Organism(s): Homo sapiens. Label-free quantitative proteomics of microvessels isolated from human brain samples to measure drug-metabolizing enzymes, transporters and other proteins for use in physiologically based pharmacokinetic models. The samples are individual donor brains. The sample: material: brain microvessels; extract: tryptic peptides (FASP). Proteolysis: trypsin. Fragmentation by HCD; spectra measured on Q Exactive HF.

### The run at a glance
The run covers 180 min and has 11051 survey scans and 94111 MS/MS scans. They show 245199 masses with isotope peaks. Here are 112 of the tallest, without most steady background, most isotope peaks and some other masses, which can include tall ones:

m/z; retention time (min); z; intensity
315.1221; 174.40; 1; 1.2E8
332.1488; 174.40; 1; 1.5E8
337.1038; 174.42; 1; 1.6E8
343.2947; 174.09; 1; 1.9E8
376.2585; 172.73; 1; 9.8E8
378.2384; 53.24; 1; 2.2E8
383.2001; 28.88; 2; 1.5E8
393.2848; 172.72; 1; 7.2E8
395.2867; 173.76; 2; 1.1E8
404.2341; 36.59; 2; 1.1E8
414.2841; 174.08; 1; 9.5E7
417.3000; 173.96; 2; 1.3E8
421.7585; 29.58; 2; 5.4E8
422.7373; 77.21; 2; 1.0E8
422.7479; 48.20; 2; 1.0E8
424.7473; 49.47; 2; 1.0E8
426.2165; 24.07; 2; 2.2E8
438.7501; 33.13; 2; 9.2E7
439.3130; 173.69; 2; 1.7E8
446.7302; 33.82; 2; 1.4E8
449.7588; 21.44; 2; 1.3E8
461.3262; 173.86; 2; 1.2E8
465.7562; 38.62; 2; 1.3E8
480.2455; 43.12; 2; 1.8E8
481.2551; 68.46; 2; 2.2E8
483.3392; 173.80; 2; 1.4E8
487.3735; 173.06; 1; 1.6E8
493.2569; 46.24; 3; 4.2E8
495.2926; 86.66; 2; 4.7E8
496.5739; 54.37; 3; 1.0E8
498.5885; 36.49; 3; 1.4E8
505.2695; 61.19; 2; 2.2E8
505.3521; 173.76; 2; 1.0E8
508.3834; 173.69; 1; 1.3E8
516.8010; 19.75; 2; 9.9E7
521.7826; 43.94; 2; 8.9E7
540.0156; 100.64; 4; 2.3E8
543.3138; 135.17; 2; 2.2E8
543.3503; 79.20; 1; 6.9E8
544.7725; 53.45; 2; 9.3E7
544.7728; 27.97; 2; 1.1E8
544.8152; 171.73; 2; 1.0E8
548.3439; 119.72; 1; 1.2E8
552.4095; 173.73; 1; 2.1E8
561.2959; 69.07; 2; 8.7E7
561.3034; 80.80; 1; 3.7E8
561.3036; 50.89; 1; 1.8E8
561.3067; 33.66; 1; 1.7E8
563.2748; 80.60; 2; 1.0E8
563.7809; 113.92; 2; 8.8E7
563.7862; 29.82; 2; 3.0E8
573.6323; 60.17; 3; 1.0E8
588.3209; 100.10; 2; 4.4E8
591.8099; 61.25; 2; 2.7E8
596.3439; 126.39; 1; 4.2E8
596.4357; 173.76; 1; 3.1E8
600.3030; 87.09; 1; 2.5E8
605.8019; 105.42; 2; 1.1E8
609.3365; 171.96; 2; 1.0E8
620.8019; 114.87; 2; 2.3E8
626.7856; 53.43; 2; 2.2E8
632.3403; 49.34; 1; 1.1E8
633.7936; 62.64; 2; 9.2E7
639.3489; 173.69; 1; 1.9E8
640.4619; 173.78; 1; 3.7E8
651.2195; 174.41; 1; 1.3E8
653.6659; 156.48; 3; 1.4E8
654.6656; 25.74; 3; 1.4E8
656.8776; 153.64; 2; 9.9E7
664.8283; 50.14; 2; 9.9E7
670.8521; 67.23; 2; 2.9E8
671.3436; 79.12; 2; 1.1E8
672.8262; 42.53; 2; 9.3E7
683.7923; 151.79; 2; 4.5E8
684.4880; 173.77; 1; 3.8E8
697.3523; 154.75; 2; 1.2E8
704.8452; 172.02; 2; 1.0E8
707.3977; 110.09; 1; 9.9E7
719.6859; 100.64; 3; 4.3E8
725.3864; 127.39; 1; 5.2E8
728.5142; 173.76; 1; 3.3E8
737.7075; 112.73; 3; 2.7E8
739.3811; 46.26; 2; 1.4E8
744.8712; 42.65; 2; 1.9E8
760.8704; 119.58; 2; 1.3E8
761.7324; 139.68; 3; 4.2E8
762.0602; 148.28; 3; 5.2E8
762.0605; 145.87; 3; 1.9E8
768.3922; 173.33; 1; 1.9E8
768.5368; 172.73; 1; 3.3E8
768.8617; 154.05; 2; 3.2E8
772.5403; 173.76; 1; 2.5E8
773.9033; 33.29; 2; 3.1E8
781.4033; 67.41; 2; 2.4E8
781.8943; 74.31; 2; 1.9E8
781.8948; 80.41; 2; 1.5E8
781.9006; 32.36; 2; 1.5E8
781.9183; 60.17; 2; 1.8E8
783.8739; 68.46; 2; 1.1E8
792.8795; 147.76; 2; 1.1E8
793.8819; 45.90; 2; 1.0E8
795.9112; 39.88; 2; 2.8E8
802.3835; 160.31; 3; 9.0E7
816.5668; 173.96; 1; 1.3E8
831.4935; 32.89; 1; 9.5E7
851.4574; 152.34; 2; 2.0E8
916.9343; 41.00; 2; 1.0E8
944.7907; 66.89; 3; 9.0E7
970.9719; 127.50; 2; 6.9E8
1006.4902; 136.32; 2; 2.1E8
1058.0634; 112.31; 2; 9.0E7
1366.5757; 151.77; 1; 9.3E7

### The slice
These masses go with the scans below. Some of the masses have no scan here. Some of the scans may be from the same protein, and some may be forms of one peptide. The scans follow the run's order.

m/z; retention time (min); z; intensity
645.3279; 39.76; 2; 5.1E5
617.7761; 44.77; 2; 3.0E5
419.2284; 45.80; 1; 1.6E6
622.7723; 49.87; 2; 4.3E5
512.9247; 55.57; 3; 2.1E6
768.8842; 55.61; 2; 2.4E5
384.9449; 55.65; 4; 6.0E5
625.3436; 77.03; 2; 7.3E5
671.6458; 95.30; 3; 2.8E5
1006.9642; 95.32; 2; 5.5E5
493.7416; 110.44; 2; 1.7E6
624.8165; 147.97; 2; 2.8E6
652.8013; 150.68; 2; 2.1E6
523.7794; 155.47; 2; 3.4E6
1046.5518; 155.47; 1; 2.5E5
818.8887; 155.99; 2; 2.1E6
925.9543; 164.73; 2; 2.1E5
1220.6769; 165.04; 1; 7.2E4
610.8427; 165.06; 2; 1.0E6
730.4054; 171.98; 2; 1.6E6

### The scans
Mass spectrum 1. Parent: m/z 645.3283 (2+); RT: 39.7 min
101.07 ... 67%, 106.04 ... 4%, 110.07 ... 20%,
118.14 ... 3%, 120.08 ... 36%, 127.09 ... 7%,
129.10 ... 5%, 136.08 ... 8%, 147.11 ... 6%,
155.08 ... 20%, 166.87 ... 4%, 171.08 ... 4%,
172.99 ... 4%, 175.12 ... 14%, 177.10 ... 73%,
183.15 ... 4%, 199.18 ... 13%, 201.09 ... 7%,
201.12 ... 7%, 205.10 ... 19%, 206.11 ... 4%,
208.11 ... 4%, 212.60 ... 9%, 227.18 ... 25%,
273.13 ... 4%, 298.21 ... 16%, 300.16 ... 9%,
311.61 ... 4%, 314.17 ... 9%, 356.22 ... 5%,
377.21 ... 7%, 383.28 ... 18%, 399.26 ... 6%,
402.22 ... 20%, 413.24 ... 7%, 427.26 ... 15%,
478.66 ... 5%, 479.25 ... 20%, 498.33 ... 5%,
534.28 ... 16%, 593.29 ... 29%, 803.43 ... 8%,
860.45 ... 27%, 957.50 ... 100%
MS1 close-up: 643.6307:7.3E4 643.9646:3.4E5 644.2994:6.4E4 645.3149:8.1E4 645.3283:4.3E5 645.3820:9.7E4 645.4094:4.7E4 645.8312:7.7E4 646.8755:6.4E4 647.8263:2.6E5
Peptide call: GFQPGPITDTTR, probability 0.99
From: LEM domain-containing protein 2 (LEMD2, Q8NC56)
Marked peaks: 101.07 = imm(Q), 120.08 = imm(F), 127.09 = int. PG-CO, 155.08 = int. PG, 175.12 = y1, 177.10 = a2, 205.10 = b2, 377.21 = y3, 402.22 = y7(2+), 479.25 = y9(2+), 534.28 = y10-H2O(2+), 593.29 = y5, 803.43 = y7, 860.45 = y8, 957.50 = y9

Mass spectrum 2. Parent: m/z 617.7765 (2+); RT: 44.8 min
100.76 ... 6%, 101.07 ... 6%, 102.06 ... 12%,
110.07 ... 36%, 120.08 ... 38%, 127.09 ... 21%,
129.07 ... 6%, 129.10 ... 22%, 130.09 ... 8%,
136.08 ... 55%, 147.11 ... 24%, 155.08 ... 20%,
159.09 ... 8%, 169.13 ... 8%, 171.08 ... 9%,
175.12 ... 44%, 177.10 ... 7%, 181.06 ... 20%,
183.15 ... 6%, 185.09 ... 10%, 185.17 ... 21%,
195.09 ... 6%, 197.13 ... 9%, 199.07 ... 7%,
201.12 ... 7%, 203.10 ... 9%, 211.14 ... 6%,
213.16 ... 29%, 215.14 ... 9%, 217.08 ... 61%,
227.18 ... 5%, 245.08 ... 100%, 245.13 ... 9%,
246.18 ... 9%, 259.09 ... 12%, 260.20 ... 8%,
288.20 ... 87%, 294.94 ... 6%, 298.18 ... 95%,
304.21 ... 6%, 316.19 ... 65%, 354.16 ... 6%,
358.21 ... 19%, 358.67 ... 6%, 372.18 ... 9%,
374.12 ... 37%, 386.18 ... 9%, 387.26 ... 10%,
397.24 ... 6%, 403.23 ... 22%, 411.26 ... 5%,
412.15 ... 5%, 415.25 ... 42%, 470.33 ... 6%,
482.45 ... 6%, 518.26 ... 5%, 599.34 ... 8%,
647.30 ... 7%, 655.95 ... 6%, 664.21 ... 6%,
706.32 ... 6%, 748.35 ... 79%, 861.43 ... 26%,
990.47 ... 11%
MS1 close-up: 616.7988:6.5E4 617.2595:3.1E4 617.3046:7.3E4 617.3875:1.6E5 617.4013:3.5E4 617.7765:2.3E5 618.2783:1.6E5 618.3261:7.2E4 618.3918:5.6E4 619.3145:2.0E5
Peptide call: DEEITEDDLR, probability 0.99
From: Syntaxin-7 (STX7, O15400)
Marked peaks: 102.06 = imm(E), 175.12 = y1, 217.08 = a2, 245.08 = b2, 288.20 = y2, 354.16 = int. EEI-H2O, 372.18 = int. EEI, 374.12 = b3, 403.23 = y3, 518.26 = y4, 647.30 = y5, 748.35 = y6, 861.43 = y7, 990.47 = y8

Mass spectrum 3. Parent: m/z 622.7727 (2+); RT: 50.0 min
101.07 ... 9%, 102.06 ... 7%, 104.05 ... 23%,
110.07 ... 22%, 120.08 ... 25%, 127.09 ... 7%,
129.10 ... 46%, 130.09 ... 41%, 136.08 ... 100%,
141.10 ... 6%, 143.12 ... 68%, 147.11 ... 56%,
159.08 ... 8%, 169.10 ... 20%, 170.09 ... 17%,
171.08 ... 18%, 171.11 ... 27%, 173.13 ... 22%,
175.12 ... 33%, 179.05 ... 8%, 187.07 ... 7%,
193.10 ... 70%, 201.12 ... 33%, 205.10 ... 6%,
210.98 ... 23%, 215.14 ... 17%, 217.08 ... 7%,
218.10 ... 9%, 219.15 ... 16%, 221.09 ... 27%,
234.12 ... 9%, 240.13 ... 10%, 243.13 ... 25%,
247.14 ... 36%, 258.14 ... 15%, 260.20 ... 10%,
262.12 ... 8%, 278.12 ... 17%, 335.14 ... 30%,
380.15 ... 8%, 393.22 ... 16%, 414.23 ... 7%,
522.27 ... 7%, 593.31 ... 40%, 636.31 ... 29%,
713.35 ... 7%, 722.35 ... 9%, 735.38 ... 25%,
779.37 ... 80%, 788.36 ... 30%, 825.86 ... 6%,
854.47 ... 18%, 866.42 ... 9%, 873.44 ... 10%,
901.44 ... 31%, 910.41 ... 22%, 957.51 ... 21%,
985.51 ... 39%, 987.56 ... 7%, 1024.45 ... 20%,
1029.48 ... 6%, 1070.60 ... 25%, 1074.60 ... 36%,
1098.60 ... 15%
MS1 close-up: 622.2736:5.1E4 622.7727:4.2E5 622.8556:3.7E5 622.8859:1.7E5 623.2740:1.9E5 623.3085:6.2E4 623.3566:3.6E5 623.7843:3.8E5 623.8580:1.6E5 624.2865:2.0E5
Peptide call: GYNMGEAEFAR, probability 0.99
From: a variant or close relative of Alpha-actinin-1 (ACTN1, P12814)
Marked peaks: 102.06 = imm(E), 104.05 = imm(M), 120.08 = imm(F), 136.08 = imm(Y), 175.12 = y1, 193.10 = a2, 221.09 = b2, 335.14 = b3, 393.22 = y3, 522.27 = y4, 593.31 = y5, 722.35 = y6, 779.37 = y7, 910.41 = y8, 1024.45 = y9

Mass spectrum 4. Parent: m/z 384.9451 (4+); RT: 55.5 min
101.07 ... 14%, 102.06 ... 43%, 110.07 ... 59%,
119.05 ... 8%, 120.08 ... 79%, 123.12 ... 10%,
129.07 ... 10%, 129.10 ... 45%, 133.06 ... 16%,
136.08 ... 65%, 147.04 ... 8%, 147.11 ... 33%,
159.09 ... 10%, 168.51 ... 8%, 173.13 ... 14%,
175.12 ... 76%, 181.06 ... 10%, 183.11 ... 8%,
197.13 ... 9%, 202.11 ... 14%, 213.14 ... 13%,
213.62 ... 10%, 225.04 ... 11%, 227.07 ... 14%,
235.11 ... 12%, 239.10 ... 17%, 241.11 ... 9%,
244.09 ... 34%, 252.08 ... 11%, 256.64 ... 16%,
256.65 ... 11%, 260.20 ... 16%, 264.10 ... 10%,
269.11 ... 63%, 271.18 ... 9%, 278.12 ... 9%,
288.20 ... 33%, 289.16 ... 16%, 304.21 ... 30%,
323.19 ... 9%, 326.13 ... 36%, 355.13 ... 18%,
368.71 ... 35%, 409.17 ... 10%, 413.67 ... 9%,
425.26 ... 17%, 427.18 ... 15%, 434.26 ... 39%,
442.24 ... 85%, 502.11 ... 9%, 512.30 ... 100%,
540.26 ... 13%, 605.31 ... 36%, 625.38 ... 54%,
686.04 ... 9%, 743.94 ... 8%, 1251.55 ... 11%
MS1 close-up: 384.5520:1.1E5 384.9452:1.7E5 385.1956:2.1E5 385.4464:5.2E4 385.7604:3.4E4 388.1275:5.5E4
Peptide call: MHGTLEDQLSHLR, probability 0.99
From: Alpha-actinin-1 (ACTN1, P12814)
Marked peaks: 101.07 = imm(Q), 102.06 = imm(E), 110.07 = imm(H), 175.12 = y1, 213.14 = y3(2+), 241.11 = a2, 256.65 = y4(2+), 269.11 = b2, 271.18 = y2-NH3, 288.20 = y2, 326.13 = b3, 368.71 = y6-NH3(2+), 409.17 = b4-H2O, 425.26 = y3, 427.18 = b4, 512.30 = y4, 540.26 = b5, 625.38 = y5

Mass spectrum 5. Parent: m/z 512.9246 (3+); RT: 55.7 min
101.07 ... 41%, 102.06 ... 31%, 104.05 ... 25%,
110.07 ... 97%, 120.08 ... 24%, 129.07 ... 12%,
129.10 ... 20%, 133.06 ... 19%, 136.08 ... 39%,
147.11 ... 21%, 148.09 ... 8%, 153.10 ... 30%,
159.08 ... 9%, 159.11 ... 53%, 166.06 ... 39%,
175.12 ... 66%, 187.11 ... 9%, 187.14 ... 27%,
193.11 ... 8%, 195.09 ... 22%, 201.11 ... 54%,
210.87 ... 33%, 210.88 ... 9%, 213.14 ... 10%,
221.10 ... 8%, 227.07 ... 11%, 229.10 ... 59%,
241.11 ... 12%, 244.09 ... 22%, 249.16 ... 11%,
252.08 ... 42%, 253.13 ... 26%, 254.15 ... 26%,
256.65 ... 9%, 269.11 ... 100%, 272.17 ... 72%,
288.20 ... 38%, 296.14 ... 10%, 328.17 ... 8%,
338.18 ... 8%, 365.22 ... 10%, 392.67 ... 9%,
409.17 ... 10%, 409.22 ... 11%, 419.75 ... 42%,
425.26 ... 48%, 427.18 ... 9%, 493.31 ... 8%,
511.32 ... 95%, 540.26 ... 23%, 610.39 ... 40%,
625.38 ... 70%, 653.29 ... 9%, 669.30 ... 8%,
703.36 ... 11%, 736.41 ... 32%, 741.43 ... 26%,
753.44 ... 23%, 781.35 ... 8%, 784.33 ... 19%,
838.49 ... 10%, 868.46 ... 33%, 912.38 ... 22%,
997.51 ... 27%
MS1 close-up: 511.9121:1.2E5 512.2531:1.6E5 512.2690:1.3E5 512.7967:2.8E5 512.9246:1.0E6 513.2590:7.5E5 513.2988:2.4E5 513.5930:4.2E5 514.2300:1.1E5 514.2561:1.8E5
Same neutral mass as scan 4, at another charge and at about the same time. Shared peaks include scan 4's b4, b5, y1, y2, y3, y3(2+), y4(2+) and y5.
Peptide call: MHGTLEDQLSHLR, probability 0.99
From: Alpha-actinin-1 (ACTN1, P12814)
Marked peaks: 101.07 = imm(Q), 102.06 = imm(E), 104.05 = imm(M), 110.07 = imm(H), 175.12 = y1, 213.14 = y3(2+), 241.11 = a2, 256.65 = y4(2+), 269.11 = b2, 288.20 = y2, 296.14 = int. HGT, 338.18 = int. LSH, 392.67 = b7(2+), 409.17 = b4-H2O, 409.22 = int. HGTL, 425.26 = y3, 427.18 = b4, 540.26 = b5, 625.38 = y5, 669.30 = b6, 703.36 = y12(2+), 736.41 = y6-NH3, 753.44 = y6, 784.33 = b7, 868.46 = y7, 912.38 = b8, 997.51 = y8

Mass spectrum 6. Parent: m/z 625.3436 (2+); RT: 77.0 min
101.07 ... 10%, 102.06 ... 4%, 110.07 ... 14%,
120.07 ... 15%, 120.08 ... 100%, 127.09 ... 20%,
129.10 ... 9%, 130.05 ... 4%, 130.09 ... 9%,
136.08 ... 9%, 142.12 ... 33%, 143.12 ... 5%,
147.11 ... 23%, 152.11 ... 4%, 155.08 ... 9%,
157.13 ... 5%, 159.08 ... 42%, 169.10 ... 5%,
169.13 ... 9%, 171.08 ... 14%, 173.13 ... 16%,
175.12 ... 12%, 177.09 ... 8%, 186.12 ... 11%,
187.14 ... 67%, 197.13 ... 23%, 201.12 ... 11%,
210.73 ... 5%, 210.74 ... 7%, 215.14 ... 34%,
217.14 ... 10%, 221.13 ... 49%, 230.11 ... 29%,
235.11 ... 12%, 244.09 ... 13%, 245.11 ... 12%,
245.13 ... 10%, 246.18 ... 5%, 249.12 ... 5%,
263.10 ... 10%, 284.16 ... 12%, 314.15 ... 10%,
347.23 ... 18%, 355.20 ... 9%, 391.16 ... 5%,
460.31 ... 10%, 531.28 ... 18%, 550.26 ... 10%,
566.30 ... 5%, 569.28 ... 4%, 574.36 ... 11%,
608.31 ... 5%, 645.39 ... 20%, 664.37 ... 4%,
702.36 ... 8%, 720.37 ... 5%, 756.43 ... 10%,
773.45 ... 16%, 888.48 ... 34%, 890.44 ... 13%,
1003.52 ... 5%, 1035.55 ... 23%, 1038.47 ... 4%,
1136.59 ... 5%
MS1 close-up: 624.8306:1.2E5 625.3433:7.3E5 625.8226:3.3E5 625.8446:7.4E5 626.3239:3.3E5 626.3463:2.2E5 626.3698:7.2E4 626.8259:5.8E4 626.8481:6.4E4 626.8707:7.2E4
Peptide call: ITFDQANLTVK, probability 0.99
From: Galectin-1 (LGALS1, P09382)
Marked peaks: 101.07 = imm(Q), 120.08 = imm(F), 129.10 = y1-H2O, 130.09 = y1-NH3, 147.11 = y1, 173.13 = int. TV-CO, 187.14 = a2, 197.13 = b2-H2O, 201.12 = int. TV, 215.14 = b2, 221.13 = int. TF-CO, 235.11 = int. FD-CO, 244.09 = int. DQ, 246.18 = y2, 249.12 = int. TF, 263.10 = int. FD, 347.23 = y3, 391.16 = int. FDQ, 460.31 = y4, 574.36 = y5, 645.39 = y6, 756.43 = y7-NH3, 773.45 = y7, 888.48 = y8, 1035.55 = y9, 1136.59 = y10

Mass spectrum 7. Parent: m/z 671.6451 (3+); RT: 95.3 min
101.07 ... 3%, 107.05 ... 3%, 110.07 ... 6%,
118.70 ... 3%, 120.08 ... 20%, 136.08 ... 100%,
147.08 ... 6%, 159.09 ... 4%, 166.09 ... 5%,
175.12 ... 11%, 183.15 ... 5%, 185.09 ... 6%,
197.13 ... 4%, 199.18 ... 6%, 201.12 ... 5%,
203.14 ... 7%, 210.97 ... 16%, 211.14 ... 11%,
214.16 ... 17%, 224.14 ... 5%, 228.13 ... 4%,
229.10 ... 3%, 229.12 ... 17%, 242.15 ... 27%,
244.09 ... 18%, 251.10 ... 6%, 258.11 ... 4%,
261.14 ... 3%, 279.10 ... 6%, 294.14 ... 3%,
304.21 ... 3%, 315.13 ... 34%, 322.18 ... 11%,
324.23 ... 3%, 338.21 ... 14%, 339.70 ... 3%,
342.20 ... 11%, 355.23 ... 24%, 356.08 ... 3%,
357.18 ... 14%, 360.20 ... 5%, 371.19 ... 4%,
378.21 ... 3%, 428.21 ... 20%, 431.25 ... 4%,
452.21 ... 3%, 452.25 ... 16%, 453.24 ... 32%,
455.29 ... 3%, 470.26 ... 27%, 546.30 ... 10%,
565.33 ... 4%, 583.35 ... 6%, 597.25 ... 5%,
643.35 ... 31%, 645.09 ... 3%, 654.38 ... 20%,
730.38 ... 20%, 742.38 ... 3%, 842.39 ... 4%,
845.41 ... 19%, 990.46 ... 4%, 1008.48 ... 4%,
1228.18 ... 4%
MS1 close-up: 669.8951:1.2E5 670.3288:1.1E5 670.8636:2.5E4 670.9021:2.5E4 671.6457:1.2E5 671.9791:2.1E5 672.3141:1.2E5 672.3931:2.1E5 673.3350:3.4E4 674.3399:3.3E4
Peptide call: QELNELDYYDSPSVNAR, probability 0.99
From: Alpha-actinin-1 (ACTN1, P12814)
Marked peaks: 101.07 = a1, 136.08 = imm(Y), 175.12 = y1, 258.11 = b2, 322.18 = y6(2+), 357.18 = y7-NH3(2+), 360.20 = y3, 371.19 = b3, 470.26 = int. LNEL, 546.30 = y5, 597.25 = b5-NH3, 643.35 = y6, 730.38 = y7, 842.39 = b7, 845.41 = y8, 990.46 = y9-H2O, 1008.48 = y9

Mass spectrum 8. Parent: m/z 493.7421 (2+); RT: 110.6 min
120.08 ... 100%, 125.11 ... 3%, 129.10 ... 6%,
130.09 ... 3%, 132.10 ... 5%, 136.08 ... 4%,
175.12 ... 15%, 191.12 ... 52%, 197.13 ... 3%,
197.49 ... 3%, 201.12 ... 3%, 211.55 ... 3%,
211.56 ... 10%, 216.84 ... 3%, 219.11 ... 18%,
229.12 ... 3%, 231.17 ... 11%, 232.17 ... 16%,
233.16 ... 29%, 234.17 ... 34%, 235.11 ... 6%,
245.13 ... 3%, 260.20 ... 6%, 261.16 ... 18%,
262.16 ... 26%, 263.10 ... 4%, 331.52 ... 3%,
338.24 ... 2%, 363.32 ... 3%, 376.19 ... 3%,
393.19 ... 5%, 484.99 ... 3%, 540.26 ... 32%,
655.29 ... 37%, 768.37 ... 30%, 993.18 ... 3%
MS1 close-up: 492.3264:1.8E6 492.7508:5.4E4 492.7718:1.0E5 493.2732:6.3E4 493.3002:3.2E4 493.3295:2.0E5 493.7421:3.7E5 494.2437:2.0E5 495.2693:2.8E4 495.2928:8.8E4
Peptide call: AFIDFMSR, probability 0.99
From: Alpha-actinin-1 (ACTN1, P12814) (or a close relative)
Marked peaks: 120.08 = imm(F), 175.12 = y1, 191.12 = a2, 201.12 = int. ID-CO, 219.11 = b2, 229.12 = int. ID, 233.16 = int. FI-CO, 235.11 = int. DF-CO, 245.13 = y2-NH3, 261.16 = int. FI, 263.10 = int. DF, 376.19 = int. FID, 393.19 = y3, 540.26 = y4, 655.29 = y5, 768.37 = y6

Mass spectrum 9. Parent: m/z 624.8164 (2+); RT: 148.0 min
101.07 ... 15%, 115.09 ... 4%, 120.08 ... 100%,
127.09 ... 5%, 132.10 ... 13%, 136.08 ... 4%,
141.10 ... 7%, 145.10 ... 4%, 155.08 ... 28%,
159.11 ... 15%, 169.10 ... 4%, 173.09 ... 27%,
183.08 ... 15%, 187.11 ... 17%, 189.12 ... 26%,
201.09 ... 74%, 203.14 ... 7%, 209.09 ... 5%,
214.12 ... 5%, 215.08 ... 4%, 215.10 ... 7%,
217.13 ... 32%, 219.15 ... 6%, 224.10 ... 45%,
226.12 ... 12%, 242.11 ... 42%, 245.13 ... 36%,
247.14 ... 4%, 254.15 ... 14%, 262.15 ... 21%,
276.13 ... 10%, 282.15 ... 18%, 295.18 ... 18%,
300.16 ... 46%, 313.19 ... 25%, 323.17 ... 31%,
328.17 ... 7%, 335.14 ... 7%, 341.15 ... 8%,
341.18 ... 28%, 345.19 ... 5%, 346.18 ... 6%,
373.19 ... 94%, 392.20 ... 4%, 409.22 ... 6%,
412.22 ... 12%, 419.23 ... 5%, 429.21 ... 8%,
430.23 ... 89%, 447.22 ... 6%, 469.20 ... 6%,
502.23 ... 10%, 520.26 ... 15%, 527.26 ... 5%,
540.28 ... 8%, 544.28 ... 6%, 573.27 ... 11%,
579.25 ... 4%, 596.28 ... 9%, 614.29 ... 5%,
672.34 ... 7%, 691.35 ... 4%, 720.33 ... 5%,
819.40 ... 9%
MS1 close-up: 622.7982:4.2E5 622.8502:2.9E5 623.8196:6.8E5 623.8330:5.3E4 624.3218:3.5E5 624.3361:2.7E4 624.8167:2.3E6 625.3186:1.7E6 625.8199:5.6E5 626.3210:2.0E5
Peptide call: EAVFPFQPGSVA, probability 0.99
From: Galectin-1 (LGALS1, P09382)
Marked peaks: 101.07 = imm(Q), 120.08 = imm(F), 173.09 = a2, 183.08 = b2-H2O, 189.12 = y2, 201.09 = b2, 224.10 = int. PGS-H2O, 242.11 = int. PGS, 282.15 = b3-H2O, 300.16 = b3, 341.18 = int. PGSV, 373.19 = int. PFQ, 392.20 = int. FPF, 412.22 = y5-H2O, 419.23 = a4, 429.21 = b4-H2O, 430.23 = y5, 447.22 = b4, 520.26 = int. FPFQ, 527.26 = int. PFQPG, 540.28 = y6-H2O, 544.28 = b5, 614.29 = int. PFQPGS, 691.35 = b6, 819.40 = b7

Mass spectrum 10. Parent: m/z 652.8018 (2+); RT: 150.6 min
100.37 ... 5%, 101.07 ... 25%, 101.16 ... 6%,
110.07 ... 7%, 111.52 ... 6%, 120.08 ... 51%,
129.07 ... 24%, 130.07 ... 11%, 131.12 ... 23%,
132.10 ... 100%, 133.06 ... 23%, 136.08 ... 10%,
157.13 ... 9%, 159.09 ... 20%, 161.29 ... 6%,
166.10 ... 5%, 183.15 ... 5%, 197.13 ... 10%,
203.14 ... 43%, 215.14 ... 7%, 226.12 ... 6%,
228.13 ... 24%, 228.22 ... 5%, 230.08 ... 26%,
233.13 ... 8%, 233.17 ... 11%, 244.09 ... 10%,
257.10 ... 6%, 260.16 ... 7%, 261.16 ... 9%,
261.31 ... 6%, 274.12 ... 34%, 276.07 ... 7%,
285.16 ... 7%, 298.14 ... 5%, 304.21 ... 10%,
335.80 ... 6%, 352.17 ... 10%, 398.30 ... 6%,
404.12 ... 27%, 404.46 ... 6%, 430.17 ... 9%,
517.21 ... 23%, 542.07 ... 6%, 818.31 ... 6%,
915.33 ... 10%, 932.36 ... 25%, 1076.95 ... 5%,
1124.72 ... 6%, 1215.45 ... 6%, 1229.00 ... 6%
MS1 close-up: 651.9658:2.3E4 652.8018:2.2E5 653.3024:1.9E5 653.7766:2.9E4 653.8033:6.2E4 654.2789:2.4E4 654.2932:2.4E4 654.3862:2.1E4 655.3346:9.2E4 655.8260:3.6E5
Peptide call: IC(cam)DQWDNLGAL, probability 0.99
From: Alpha-actinin-1 (ACTN1, P12814)
Marked peaks: 101.07 = imm(Q), 132.10 = y1, 159.09 = imm(W), 203.14 = y2, 260.16 = y3, 274.12 = b2, 285.16 = int. NLG, 404.12 = int. C(cam)DQ, 430.17 = int. DQW, 517.21 = b4, 818.31 = b6, 915.33 = b7-NH3, 932.36 = b7

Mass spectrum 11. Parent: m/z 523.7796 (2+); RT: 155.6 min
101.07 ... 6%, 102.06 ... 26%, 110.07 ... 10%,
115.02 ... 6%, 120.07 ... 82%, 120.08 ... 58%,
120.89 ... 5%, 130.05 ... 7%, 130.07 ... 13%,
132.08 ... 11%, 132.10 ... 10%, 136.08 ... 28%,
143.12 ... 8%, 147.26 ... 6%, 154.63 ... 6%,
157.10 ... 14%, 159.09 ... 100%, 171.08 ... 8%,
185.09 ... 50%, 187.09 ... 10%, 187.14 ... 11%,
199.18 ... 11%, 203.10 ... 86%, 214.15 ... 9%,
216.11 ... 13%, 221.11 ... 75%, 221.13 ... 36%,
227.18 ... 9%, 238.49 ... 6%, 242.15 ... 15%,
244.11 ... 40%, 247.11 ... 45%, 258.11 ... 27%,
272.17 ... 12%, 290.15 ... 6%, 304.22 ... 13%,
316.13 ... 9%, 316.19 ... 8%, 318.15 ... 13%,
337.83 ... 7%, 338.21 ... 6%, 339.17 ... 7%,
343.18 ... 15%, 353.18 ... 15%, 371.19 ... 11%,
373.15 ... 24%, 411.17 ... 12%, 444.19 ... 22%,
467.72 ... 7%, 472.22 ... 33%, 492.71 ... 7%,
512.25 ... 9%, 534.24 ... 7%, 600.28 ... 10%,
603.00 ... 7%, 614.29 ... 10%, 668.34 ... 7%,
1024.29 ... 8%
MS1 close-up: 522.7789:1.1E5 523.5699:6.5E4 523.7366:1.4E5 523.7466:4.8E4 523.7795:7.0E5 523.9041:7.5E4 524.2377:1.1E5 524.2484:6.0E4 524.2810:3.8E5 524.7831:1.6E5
Peptide call: VGWEQLLTT, probability 0.99
From: Alpha-actinin-1 (ACTN1, P12814) (or a close relative)
Marked peaks: 101.07 = imm(Q), 102.06 = y1-H2O, 120.07 = y1, 157.10 = b2, 159.09 = imm(W), 203.10 = y2-H2O, 221.11 = y2, 316.19 = y3-H2O, 343.18 = b3, 353.18 = int. EQL-H2O, 371.19 = int. EQL, 373.15 = int. GWE, 444.19 = int. WEQ, 472.22 = b4, 600.28 = b5

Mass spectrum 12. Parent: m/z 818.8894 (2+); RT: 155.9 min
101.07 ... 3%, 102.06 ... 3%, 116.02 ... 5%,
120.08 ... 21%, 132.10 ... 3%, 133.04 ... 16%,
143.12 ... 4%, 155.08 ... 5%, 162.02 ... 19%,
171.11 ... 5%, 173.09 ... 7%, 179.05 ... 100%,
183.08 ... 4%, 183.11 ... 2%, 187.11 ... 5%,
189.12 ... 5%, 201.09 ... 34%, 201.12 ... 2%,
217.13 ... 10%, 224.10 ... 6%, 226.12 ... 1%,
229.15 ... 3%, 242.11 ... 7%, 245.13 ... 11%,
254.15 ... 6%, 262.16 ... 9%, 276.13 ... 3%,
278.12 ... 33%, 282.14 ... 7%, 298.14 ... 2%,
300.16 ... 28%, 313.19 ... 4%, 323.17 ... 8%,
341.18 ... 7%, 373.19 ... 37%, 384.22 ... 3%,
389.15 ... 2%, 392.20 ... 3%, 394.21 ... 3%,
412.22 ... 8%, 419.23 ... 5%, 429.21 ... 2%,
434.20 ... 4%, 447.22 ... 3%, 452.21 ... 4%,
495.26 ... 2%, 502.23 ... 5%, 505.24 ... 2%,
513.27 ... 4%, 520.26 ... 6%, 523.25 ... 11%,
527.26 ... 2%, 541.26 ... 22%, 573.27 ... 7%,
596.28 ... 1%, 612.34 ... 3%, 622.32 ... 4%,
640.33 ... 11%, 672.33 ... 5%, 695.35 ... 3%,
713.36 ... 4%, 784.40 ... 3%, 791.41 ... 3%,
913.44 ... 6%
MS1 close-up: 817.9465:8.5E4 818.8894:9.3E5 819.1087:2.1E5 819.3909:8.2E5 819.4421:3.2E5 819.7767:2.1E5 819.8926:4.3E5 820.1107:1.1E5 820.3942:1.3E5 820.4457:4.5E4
Relative to scan 9, the neutral mass is about 388.15 Da heavier. The peaks in common include scan 9's b2, b3 and b4.
Peptide call: EAVFPFQPGSVAEVC(cam), probability 0.70
From: Galectin-1 (LGALS1, P09382), if the peptide is right
Marked peaks: 101.07 = imm(Q), 102.06 = a1, 120.08 = imm(F), 133.04 = imm(C(cam)), 143.12 = int. AV-CO, 155.08 = int. PG, 171.11 = int. AV, 173.09 = a2, 179.05 = y1, 183.08 = b2-H2O, 187.11 = int. SV, 201.09 = b2, 217.13 = int. FP-CO, 224.10 = int. PGS-H2O, 226.12 = int. QP, 242.11 = int. PGS, 245.13 = int. FP, 276.13 = int. FQ, 278.12 = y2, 282.14 = b3-H2O, 300.16 = b3, 341.18 = int. PGSV, 373.19 = int. PFQ, 389.15 = y3-H2O, 392.20 = int. FPF, 412.22 = int. PGSVA, 419.23 = a4, 429.21 = b4-H2O, 447.22 = b4, 520.26 = int. FPFQ, 527.26 = int. PFQPG, 541.26 = int. PGSVAE

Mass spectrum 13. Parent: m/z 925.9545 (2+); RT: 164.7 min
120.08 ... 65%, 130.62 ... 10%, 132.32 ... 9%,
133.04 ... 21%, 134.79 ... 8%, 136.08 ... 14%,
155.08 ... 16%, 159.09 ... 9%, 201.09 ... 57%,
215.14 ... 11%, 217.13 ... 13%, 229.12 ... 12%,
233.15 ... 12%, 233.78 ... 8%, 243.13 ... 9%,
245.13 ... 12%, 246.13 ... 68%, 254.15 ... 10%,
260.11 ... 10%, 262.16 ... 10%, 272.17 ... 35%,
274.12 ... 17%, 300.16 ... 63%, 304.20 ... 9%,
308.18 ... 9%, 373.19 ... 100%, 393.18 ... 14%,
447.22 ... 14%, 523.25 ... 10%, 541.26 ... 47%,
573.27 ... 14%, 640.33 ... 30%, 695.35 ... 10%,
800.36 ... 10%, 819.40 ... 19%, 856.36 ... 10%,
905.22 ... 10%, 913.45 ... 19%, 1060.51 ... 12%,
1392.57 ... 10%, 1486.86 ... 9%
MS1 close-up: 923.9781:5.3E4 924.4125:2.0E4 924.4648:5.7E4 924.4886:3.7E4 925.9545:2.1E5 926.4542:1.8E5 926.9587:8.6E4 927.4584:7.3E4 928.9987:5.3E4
Relative to scan 9, the neutral mass is about 602.28 Da heavier. Recurring here: scan 9's b2, b3, b4 and b7.
Peptide call: EAVFPFQPGSVAEVC(cam)IT, probability 0.90
From: Galectin-1 (LGALS1, P09382)
Marked peaks: 120.08 = imm(F), 133.04 = imm(C(cam)), 201.09 = b2, 215.14 = y2-H2O, 233.15 = y2, 300.16 = b3, 373.19 = int. PFQ, 393.18 = y3, 447.22 = b4, 541.26 = int. PGSVAE, 819.40 = b7, 1060.51 = b10

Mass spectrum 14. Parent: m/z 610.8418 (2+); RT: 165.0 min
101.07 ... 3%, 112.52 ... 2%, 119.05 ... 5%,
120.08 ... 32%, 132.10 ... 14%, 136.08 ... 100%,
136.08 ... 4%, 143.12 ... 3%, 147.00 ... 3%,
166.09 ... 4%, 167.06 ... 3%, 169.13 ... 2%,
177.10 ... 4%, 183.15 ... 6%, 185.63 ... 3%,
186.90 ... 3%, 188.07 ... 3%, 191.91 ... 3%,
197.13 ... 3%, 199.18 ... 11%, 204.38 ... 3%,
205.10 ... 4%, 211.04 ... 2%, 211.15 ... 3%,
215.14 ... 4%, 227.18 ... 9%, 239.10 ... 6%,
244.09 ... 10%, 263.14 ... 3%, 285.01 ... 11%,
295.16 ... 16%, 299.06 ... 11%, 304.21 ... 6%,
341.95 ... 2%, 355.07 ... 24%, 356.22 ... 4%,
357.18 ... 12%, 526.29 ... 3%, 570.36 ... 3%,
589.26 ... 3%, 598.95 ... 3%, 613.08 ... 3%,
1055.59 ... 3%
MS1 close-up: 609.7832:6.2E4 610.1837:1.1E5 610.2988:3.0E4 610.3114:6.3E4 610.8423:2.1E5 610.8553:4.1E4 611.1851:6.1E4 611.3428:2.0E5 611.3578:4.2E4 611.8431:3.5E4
Peptide call: LLETIDQLYL, probability 0.98
From: Alpha-actinin-1 (ACTN1, P12814)
Marked peaks: 101.07 = imm(Q), 132.10 = y1, 136.08 = imm(Y), 197.13 = int. TI-H2O, 199.18 = a2, 215.14 = int. TI, 227.18 = b2, 244.09 = int. DQ, 295.16 = y2, 356.22 = b3, 357.18 = int. IDQ, 570.36 = b5

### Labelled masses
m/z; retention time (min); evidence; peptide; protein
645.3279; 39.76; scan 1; GFQPGPITDTTR; LEMD2
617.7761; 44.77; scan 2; DEEITEDDLR; STX7
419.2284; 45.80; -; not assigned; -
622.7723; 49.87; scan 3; GYNMGEAEFAR; a variant or close relative of ACTN1
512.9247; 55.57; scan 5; MHGTLEDQLSHLR; ACTN1
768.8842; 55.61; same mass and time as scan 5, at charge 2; MHGTLEDQLSHLR; ACTN1
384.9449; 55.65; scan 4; MHGTLEDQLSHLR; ACTN1
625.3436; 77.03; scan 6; ITFDQANLTVK; LGALS1
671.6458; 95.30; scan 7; QELNELDYYDSPSVNAR; ACTN1
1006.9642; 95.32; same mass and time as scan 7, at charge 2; QELNELDYYDSPSVNAR; ACTN1
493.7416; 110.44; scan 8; AFIDFMSR; ACTN1 (or a close relative)
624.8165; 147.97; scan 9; EAVFPFQPGSVA; LGALS1
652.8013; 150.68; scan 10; IC(cam)DQWDNLGAL; ACTN1
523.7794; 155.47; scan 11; VGWEQLLTT; ACTN1 (or a close relative)
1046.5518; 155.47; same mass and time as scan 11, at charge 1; VGWEQLLTT; ACTN1 (or a close relative)
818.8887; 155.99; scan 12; EAVFPFQPGSVAEVC(cam) (uncertain); LGALS1, if the peptide is right
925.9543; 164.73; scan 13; EAVFPFQPGSVAEVC(cam)IT; LGALS1
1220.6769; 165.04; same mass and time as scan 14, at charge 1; LLETIDQLYL; ACTN1
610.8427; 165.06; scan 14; LLETIDQLYL; ACTN1
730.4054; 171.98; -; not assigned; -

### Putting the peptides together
- Scans 3, 4, 5, 7, 8, 10, 11 and 14: 7 peptides of Alpha-actinin-1 (ACTN1, P12814) or of its close relatives.
- Scans 6, 9 and 13: 3 peptides of Galectin-1 (LGALS1, P09382). These scans cover residues 75-100 of its 135 residues. Scan 12 may belong here too.